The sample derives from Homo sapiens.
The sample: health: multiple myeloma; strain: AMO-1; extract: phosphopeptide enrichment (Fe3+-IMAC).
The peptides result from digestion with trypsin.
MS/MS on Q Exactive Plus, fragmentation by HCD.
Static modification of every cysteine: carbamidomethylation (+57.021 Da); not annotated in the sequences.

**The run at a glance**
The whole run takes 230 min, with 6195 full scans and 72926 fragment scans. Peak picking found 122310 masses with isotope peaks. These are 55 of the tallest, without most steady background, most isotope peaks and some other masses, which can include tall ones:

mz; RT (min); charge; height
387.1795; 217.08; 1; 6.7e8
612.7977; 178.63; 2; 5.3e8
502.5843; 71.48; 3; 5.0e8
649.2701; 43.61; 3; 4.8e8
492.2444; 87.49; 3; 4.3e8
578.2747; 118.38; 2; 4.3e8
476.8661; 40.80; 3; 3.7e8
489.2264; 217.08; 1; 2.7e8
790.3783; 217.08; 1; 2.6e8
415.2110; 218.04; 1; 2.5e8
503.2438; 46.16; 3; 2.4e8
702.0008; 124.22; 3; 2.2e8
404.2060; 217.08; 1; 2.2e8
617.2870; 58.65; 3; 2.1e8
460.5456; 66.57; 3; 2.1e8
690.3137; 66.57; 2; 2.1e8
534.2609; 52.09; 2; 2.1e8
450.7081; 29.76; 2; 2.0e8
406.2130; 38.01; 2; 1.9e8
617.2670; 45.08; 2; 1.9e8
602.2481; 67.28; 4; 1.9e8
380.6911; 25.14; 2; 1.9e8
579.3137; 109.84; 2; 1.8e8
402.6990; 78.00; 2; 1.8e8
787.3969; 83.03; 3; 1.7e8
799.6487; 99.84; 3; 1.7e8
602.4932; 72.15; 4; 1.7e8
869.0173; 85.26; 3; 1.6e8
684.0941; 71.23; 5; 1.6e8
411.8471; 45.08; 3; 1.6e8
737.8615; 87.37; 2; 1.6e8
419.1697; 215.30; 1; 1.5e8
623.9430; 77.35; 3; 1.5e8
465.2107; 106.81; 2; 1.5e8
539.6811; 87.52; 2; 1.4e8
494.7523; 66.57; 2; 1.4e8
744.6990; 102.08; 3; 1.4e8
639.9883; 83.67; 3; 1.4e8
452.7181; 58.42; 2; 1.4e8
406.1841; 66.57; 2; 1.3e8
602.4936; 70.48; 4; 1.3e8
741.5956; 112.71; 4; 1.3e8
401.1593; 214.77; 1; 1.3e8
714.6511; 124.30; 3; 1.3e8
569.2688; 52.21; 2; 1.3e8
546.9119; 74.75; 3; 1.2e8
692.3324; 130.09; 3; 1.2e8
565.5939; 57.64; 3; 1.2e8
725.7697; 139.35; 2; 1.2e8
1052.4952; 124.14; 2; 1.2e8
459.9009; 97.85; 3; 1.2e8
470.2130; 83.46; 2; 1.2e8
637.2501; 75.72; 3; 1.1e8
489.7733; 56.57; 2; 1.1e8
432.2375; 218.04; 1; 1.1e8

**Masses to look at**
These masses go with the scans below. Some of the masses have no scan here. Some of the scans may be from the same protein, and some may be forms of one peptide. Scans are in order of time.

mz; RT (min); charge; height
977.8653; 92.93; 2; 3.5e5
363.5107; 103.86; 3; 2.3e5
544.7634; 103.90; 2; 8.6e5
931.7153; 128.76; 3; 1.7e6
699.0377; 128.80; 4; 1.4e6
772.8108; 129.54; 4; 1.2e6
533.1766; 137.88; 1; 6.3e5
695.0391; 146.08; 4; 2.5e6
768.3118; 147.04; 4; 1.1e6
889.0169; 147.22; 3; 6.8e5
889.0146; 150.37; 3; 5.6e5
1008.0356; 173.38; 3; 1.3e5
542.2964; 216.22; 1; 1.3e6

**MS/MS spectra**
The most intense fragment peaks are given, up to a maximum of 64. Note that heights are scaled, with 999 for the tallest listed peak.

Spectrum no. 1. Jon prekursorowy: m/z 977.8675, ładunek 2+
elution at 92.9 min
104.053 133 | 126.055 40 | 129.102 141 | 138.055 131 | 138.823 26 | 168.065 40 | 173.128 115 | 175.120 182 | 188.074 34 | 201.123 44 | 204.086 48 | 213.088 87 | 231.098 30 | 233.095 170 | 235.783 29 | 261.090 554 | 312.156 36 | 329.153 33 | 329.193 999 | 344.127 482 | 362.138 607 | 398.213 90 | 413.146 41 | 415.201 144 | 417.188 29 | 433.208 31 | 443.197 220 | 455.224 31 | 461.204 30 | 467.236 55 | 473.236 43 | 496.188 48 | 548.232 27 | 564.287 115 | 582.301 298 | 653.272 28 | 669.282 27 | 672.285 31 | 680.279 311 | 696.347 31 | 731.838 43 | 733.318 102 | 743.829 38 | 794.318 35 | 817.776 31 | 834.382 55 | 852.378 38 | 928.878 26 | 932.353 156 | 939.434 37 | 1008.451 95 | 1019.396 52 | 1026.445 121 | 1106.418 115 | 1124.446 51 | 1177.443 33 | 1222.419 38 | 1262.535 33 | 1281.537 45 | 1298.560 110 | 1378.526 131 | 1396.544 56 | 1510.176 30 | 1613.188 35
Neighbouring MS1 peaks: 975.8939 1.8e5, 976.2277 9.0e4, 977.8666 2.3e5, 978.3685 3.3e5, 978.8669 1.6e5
Annotated peaks:
175.120 y1 +R
329.193 y3 +PG
496.188 y4 +S[+79.9663]
680.279 y6 +PS
794.318 y7 +N
1222.419 y11
261.090 b2 +ME
362.138 b3 +T
461.204 b4 +V
548.232 b5 +S
733.318 b7 +NA
398.213 y4-H3PO4
582.301 y6-H3PO4
696.347 y7-H3PO4
1124.446 y11-H3PO4
1396.544 y14-H3PO4
344.127 b3-H2O
443.197 b4-H2O
233.095 a2
433.208 a4
928.878 parent-H3PO4++
173.128 internal-TV-CO
201.123 internal-TV
213.088 internal-ET-H2O
231.098 internal-ET
104.053 immonium M
Best hit: METVSNAS[+79.9663]SSSNPSS[+79.9663]PGR [50%]; METVSNASS[+79.9663]SSNPSS[+79.9663]PGR [30%]; METVSNASSS[+79.9663]SNPSS[+79.9663]PGR [15%]; METVSNASSSS[+79.9663]NPSS[+79.9663]PGR [5%]

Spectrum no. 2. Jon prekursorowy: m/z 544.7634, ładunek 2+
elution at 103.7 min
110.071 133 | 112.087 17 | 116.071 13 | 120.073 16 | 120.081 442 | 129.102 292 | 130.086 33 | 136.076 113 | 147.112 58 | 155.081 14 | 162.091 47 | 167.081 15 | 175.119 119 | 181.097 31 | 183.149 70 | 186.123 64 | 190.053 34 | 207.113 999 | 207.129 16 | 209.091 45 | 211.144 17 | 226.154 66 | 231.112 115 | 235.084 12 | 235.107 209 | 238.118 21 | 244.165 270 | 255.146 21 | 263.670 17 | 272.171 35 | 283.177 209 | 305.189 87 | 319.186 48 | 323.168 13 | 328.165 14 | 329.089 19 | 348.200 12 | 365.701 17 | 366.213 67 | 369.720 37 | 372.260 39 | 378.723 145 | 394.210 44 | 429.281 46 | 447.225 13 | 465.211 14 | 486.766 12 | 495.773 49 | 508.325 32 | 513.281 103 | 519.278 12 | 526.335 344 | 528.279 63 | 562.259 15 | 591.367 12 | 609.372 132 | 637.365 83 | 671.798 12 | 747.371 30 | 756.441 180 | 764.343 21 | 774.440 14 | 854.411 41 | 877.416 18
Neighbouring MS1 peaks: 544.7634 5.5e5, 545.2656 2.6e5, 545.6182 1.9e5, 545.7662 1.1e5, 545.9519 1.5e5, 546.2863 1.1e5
Annotated peaks:
147.112 y1 +K
244.165 y2 +P
372.260 y3 +K
429.281 y4 +G
526.335 y5 +P
263.670 y5++
854.411 y7 +FT[+79.9663]
235.107 b2 +SF
129.102 y1-H2O
130.086 y1-NH3
226.154 y2-H2O
609.372 y6-H3PO4
305.189 y6-H3PO4++
756.441 y7-H3PO4
378.723 y7-H3PO4++
465.211 b4-H3PO4
562.259 b5-H3PO4
207.113 a2
495.773 parent-H3PO4++
155.081 internal-PG
186.123 internal-GK
283.177 internal-PGK
329.089 internal-FT[+79.9663]
120.081 immonium F
Best hit: SFFT[+79.9663]PGKPK [99%]

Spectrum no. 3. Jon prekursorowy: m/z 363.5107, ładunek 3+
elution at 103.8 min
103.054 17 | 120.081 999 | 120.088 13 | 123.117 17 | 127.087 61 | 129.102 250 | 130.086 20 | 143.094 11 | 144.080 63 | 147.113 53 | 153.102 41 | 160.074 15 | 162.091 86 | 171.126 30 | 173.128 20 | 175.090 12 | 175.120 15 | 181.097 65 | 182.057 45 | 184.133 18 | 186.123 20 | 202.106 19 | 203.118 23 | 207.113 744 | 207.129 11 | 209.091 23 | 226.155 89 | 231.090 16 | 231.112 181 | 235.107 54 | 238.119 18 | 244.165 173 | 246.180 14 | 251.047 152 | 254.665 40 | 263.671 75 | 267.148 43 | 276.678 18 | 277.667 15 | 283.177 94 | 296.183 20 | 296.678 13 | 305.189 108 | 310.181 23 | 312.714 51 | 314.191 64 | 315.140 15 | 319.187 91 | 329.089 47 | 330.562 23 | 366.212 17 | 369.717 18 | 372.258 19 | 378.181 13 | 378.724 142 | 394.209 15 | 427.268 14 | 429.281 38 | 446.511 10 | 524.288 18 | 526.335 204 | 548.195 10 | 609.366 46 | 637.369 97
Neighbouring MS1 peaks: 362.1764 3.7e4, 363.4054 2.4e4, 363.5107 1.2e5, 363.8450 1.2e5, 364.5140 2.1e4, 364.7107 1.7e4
Same neutral mass as scan 2, in a different charge state and at about the same time. Shared peaks include scan 2's b2, y1, y2, y3, y4, y5 and y5++.
Annotated peaks:
147.113 y1 +K
244.165 y2 +P
372.258 y3 +K
429.281 y4 +G
526.335 y5 +P
263.671 y5++
235.107 b2 +SF
129.102 y1-H2O
130.086 y1-NH3
226.155 y2-H2O
609.366 y6-H3PO4
305.189 y6-H3PO4++
378.724 y7-H3PO4++
207.113 a2
186.123 internal-GK
283.177 internal-PGK
329.089 internal-FT[+79.9663]
120.081 immonium F
Best hit: SFFT[+79.9663]PGKPK [99%]

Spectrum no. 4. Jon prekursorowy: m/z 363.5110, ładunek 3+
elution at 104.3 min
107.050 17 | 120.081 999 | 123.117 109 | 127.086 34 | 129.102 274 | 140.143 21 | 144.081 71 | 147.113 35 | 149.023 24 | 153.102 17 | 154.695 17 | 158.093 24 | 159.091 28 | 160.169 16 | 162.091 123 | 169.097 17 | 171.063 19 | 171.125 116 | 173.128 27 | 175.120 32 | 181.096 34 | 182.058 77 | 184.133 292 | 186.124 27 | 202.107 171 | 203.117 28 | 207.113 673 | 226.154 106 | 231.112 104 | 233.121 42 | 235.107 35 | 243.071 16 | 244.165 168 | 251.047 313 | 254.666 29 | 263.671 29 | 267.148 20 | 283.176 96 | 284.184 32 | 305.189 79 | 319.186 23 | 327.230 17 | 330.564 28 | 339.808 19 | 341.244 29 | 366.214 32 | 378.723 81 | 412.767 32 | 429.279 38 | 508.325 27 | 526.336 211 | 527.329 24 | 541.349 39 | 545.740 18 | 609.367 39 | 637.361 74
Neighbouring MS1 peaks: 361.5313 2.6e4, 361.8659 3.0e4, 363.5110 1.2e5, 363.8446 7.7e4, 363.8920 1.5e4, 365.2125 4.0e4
The same precursor as scan 3 and at about the same time. Recurring here: scan 3's b2, y1, y2, y4, y5 and y5++.
Annotated peaks:
147.113 y1 +K
244.165 y2 +P
429.279 y4 +GK
526.336 y5 +P
263.671 y5++
235.107 b2 +SF
129.102 y1-H2O
226.154 y2-H2O
609.367 y6-H3PO4
305.189 y6-H3PO4++
378.723 y7-H3PO4++
207.113 a2
186.124 internal-GK
283.176 internal-PGK
120.081 immonium F
Best hit: SFFT[+79.9663]PGKPK [99%]

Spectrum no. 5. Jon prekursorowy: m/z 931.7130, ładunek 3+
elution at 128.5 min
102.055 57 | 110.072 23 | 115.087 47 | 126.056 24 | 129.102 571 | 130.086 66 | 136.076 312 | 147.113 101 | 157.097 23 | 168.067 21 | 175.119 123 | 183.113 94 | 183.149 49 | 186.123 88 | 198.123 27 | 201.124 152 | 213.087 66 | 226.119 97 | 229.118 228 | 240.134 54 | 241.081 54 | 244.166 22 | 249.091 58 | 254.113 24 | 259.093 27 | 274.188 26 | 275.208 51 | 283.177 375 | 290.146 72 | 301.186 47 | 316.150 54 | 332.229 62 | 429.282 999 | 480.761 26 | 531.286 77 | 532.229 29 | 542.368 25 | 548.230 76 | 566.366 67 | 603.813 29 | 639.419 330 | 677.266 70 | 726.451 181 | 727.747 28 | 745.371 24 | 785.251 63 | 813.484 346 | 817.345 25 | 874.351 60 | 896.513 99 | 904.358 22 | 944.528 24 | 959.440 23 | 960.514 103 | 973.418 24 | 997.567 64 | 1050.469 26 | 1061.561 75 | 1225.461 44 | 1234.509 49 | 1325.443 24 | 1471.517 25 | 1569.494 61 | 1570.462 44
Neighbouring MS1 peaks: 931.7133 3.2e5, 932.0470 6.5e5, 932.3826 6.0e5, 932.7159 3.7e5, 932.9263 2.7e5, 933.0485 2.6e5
Annotated peaks:
147.113 y1 +K
275.208 y2 +K
332.229 y3 +G
429.282 y4 +P
542.368 y5 +L
639.419 y6 +P
726.451 y7 +S
813.484 y8 +S
960.514 y9 +M[+15.9949]
480.761 y9++
1061.561 y10 +T
531.286 y10++
229.118 b2 +LD
316.150 b3 +S
532.229 b5 +SE
1325.443 b11
727.747 b12++ +E
1569.494 b13 +D
785.251 b13++
129.102 y1-H2O
130.086 y1-NH3
997.567 y10-CH4SO
603.813 y11-H2O++
959.440 y17-H3PO4++
1471.517 b13-H3PO4
201.124 a2
186.123 internal-GK
249.091 internal-TM[+15.9949]
283.177 internal-PGK
102.055 immonium E
110.072 immonium H
136.076 immonium Y
Best hit: LDSSEMDHS[+79.9663]ENEDYTM[+15.9949]SSPLPGKK [95%]

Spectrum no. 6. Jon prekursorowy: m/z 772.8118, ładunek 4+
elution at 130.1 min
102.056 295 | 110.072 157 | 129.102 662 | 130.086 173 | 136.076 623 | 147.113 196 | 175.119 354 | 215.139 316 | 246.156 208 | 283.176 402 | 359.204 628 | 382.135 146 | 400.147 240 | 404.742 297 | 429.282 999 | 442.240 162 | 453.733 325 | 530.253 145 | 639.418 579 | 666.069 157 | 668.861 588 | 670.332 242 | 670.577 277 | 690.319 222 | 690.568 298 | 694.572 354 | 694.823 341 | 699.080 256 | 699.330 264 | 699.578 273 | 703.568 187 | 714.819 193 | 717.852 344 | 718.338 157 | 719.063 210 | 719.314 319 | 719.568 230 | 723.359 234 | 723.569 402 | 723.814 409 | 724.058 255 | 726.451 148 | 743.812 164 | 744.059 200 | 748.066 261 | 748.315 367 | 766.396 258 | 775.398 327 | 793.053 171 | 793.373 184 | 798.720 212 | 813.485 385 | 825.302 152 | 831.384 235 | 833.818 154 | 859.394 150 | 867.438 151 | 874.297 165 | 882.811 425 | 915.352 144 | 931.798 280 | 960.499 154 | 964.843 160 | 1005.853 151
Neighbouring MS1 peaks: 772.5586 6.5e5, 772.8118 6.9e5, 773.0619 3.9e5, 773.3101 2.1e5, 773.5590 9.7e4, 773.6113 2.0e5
Annotated peaks:
147.113 y1 +K
429.282 y4 +PGK
639.418 y6 +PL
726.451 y7 +S
813.485 y8 +S
670.332 y12++
442.240 b4
931.798 b15++
129.102 y1-H2O
130.086 y1-NH3
825.302 b14-H3PO4++
882.811 b15-H3PO4++
283.176 internal-PGK
102.056 immonium E
110.072 immonium H
136.076 immonium Y
Best hit: GRLDS[+79.9663]S[+79.9663]EMDHSENEDYTM[+15.9949]SSPLPGKK isolated at M+2 [45%]; GRLDS[+79.9663]SEMDHS[+79.9663]ENEDYTM[+15.9949]SSPLPGKK isolated at M+2 [25%]; GRLDSS[+79.9663]EMDHS[+79.9663]ENEDYTM[+15.9949]SSPLPGKK isolated at M+2 [15%]

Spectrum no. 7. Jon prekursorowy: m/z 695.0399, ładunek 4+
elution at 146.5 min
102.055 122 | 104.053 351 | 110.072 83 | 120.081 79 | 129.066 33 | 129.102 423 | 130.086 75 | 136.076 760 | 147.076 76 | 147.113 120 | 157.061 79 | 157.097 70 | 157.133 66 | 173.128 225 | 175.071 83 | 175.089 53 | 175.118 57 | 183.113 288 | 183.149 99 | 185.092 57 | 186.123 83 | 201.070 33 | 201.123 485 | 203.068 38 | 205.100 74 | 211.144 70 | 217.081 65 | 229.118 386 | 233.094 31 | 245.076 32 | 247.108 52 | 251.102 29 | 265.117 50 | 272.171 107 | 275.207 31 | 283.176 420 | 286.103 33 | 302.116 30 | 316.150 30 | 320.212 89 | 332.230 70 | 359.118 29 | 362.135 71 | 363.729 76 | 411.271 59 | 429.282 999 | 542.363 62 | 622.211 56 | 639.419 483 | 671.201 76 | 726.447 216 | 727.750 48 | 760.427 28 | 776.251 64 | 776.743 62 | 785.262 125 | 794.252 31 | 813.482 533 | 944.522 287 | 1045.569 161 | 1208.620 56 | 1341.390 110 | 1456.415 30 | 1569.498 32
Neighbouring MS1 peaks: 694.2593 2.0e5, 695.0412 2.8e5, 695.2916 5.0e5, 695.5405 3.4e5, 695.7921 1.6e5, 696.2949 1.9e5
Annotated peaks:
147.113 y1 +K
275.207 y2 +K
332.230 y3 +G
429.282 y4 +P
542.363 y5 +L
639.419 y6 +P
320.212 y6++
726.447 y7 +S
363.729 y7++
813.482 y8 +S
944.522 y9 +M
1045.569 y10 +T
229.118 b2 +LD
316.150 b3 +S
1569.498 b13
785.262 b13++
129.102 y1-H2O
130.086 y1-NH3
411.271 y4-H2O
776.251 b13-H2O++
776.743 b13-NH3++
201.123 a2
147.076 internal-SS-CO
157.061 internal-SS-H2O
157.097 internal-SP-CO
175.071 internal-SS
183.149 internal-PL-CO
185.092 internal-SP
186.123 internal-GK
203.068 internal-DS
205.100 internal-TM-CO
211.144 internal-PL
217.081 internal-SE
233.094 internal-TM
245.076 internal-ED
247.108 internal-YT-H2O
265.117 internal-YT
283.176 internal-PGK
359.118 internal-NED
102.055 immonium E
104.053 immonium M
110.072 immonium H
136.076 immonium Y
Best hit: LDSSEMDHS[+79.9663]ENEDYTMSSPLPGKK [50%]; LDSS[+79.9663]EMDHSENEDYTMSSPLPGKK [50%]

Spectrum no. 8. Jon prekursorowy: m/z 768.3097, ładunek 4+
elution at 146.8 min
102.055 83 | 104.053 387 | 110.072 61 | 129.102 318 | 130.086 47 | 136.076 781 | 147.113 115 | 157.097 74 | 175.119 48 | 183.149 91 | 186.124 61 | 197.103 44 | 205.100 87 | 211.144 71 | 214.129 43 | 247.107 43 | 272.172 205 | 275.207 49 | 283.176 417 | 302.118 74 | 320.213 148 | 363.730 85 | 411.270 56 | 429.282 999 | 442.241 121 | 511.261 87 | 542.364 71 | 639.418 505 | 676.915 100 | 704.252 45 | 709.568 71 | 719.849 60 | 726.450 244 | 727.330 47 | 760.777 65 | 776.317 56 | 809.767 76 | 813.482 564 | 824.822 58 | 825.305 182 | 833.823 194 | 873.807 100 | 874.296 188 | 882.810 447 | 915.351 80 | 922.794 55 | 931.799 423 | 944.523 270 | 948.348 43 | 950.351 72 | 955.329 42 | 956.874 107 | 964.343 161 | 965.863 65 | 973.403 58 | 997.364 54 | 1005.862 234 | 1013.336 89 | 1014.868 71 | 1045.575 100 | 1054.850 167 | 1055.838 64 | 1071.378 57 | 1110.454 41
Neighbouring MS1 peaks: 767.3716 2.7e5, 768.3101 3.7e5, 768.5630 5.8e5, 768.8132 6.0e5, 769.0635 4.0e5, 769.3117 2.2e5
Relative to scan 5, the neutral mass is about 277.09 Da heavier. The peaks in common include scan 5's y1, y2, y4, y5, y6, y7 and y8.
Annotated peaks:
147.113 y1 +K
275.207 y2 +K
429.282 y4 +PG
542.364 y5 +L
639.418 y6 +P
320.213 y6++
726.450 y7 +S
363.730 y7++
813.482 y8 +S
944.523 y9 +M
1045.575 y10 +T
915.351 y23+++
214.129 b2 +GR
442.241 b4 +LD
825.305 b7 +S[+79.9663]SE
1071.378 b9 +MD
809.767 b13++
874.296 b14++ +E
931.799 b15++ +D
1013.336 b16++ +Y
709.568 b17+++ +T
129.102 y1-H2O
130.086 y1-NH3
411.270 y4-H2O
197.103 b2-NH3
511.261 b5-H3PO4
727.330 b7-H3PO4
973.403 b9-H3PO4
1110.454 b10-H3PO4
760.777 b13-H3PO4++
882.810 b15-H3PO4++
922.794 b15-H2O++
964.343 b16-H3PO4++
1014.868 b17-H3PO4++
1054.850 b17-H2O++
183.149 internal-PL-CO
186.124 internal-GK
211.144 internal-PL
283.176 internal-PGK
102.055 immonium E
104.053 immonium M
110.072 immonium H
136.076 immonium Y
Best hit: GRLDS[+79.9663]SEMDHS[+79.9663]ENEDYTMSSPLPGKK [75%]; GRLDSS[+79.9663]EMDHS[+79.9663]ENEDYTMSSPLPGKK [25%]

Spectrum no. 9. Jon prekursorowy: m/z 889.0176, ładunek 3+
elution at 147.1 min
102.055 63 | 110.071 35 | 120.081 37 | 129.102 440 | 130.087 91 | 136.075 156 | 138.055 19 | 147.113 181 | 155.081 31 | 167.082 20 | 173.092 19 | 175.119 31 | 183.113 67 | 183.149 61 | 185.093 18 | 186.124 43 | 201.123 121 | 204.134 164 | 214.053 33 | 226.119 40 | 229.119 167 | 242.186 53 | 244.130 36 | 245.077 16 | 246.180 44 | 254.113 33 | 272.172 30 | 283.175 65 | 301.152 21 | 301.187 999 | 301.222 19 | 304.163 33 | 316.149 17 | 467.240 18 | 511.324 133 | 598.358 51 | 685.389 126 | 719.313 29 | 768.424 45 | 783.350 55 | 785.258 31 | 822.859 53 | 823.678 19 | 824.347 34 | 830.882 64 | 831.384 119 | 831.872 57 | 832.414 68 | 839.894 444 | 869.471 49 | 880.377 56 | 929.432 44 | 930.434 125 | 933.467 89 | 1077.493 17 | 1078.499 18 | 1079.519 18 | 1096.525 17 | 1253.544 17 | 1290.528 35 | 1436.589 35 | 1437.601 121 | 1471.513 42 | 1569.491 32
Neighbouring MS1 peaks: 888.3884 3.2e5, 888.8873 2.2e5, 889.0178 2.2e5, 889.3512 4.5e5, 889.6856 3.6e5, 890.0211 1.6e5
Against scan 5, the neutral mass is about 128.09 Da lighter. Shared peaks include scan 5's b2, b3, b13, b13++ and y1. Moved by the same mass: that scan's y4 to 301.187 (y3 here), y6 to 511.324 (y5 here), y7 to 598.358 (y6 here), y8 to 685.389 (y7 here), y9 to 832.414 (y8 here).
Annotated peaks:
147.113 y1 +K
204.134 y2 +G
301.187 y3 +P
511.324 y5 +PL
598.358 y6 +S
685.389 y7 +S
832.414 y8 +M[+15.9949]
933.467 y9 +T
467.240 y9++
1096.525 y10 +Y
229.119 b2 +LD
316.149 b3 +S
1569.491 b13
785.258 b13++
129.102 y1-H2O
130.087 y1-NH3
186.124 y2-H2O
283.175 y3-H2O
768.424 y8-CH4SO
869.471 y9-CH4SO
1079.519 y10-NH3
1437.601 y13-NH3
719.313 y13-NH3++
783.350 y14-H2O++
1471.513 b13-H3PO4
201.123 a2
155.081 internal-PG
167.082 internal-SP-H2O
185.093 internal-SP
245.077 internal-ED
102.055 immonium E
110.071 immonium H
136.075 immonium Y
Best hit: LDSSEMDHS[+79.9663]ENEDYTM[+15.9949]SSPLPGK [50%]; LDSS[+79.9663]EMDHSENEDYTM[+15.9949]SSPLPGK [45%]

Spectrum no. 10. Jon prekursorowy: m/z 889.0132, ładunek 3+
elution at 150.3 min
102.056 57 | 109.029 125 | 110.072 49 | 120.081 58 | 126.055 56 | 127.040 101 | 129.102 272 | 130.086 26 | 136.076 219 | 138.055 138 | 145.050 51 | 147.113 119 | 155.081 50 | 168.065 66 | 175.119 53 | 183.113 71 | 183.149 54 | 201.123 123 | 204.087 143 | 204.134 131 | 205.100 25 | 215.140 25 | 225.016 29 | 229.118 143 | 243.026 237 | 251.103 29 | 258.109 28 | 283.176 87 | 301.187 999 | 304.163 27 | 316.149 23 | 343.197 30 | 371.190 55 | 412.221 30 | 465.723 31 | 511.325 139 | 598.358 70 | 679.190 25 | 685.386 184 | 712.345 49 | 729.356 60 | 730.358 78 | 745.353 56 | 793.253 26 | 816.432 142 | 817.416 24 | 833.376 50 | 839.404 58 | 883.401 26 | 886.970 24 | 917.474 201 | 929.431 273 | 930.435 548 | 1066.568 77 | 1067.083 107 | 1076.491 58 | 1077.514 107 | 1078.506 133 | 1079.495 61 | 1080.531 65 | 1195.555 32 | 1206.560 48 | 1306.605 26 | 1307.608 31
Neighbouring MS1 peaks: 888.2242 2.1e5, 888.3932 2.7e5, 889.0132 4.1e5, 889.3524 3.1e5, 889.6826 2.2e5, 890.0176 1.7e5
Relative to scan 5, this peptide measures about 128.10 Da lighter. The peaks in common include that scan's b2, b3 and y1. Moved by the same mass: scan 5's y3 to 204.134 (y2 here), y4 to 301.187 (y3 here), y6 to 511.325 (y5 here), y7 to 598.358 (y6 here), y8 to 685.386 (y7 here).
Annotated peaks:
147.113 y1 +K
204.134 y2 +G
301.187 y3 +P
511.325 y5 +PL
598.358 y6 +S
685.386 y7 +S
343.197 y7++
816.432 y8 +M
917.474 y9 +T
1080.531 y10 +Y
1195.555 y11 +D
229.118 b2 +LD
316.149 b3 +S
793.253 b13++
129.102 y1-H2O
130.086 y1-NH3
283.176 y3-H2O
1306.605 y12-H2O
201.123 a2
155.081 internal-PG
102.056 immonium E
110.072 immonium H
136.076 immonium Y
1307.608 y12-H2O isotope
Best hit: LDSSEM[+15.9949]DHS[+79.9663]ENEDYTMSSPLPGK [50%]; LDSS[+79.9663]EM[+15.9949]DHSENEDYTMSSPLPGK [40%]; LDS[+79.9663]SEM[+15.9949]DHSENEDYTMSSPLPGK [5%]

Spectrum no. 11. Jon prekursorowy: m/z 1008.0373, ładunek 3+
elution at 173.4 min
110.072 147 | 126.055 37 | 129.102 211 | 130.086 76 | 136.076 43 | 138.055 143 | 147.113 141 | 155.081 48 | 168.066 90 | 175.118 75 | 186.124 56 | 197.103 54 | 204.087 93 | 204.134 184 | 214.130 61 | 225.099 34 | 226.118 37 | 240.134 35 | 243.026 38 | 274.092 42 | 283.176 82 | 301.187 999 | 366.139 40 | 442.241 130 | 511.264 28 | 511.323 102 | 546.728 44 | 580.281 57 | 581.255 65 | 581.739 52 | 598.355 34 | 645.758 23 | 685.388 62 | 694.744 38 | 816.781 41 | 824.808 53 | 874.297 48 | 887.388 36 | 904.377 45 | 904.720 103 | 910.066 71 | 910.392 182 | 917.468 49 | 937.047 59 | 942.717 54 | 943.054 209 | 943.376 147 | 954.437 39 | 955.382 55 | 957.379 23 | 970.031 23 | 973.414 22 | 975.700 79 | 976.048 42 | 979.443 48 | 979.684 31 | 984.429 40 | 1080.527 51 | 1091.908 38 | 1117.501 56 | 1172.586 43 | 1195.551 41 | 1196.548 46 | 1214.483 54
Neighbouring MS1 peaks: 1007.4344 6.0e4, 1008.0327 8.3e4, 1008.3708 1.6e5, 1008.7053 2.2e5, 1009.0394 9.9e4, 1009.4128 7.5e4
Annotated peaks:
147.113 y1 +K
204.134 y2 +G
301.187 y3 +P
511.323 y5 +PL
598.355 y6 +S
685.388 y7 +S
917.468 y9 +TM
214.130 b2 +GR
442.241 b4 +LD
129.102 y1-H2O
130.086 y1-NH3
186.124 y2-H2O
283.176 y3-H2O
887.388 y16-H3PO4++
197.103 b2-NH3
511.264 b5-H3PO4
155.081 internal-PG
110.072 immonium H
136.076 immonium Y
Best hit: GRLDS[+79.9663]S[+79.9663]EMDHS[+79.9663]ENEDYTMSSPLPGK [80%]

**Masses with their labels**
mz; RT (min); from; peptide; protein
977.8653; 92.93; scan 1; METVSNAS[+79.9663]SSSNPSS[+79.9663]PGR (site uncertain); PDS5B
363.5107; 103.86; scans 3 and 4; SFFT[+79.9663]PGKPK; PDS5B
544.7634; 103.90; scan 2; SFFT[+79.9663]PGKPK; PDS5B
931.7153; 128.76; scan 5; LDSSEMDHS[+79.9663]ENEDYTM[+15.9949]SSPLPGKK; PDS5B
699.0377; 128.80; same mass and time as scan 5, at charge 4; LDSSEMDHS[+79.9663]ENEDYTM[+15.9949]SSPLPGKK; PDS5B
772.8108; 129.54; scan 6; GRLDS[+79.9663]S[+79.9663]EMDHSENEDYTM[+15.9949]SSPLPGKK isolated at M+2 (site uncertain); PDS5B
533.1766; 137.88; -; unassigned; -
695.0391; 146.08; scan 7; LDSSEMDHS[+79.9663]ENEDYTMSSPLPGKK (site uncertain); PDS5B
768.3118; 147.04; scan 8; GRLDS[+79.9663]SEMDHS[+79.9663]ENEDYTMSSPLPGKK (site uncertain); PDS5B
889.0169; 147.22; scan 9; LDSSEMDHS[+79.9663]ENEDYTM[+15.9949]SSPLPGK (site uncertain); PDS5B
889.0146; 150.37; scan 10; LDSSEM[+15.9949]DHS[+79.9663]ENEDYTMSSPLPGK (site uncertain); PDS5B
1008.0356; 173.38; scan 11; GRLDS[+79.9663]S[+79.9663]EMDHS[+79.9663]ENEDYTMSSPLPGK (uncertain); PDS5B, if the peptide is right
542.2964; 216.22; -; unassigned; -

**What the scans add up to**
- Scans 1, 2, 3, 4, 5, 6, 7, 8, 9 and 10: 5 peptides of Sister chromatid cohesion protein PDS5 homolog B (PDS5B, Q9NTI5). These scans cover residues 1118-1126, 1152-1169 and 1172-1197 of its 1447 residues. Scan 11 may belong here too.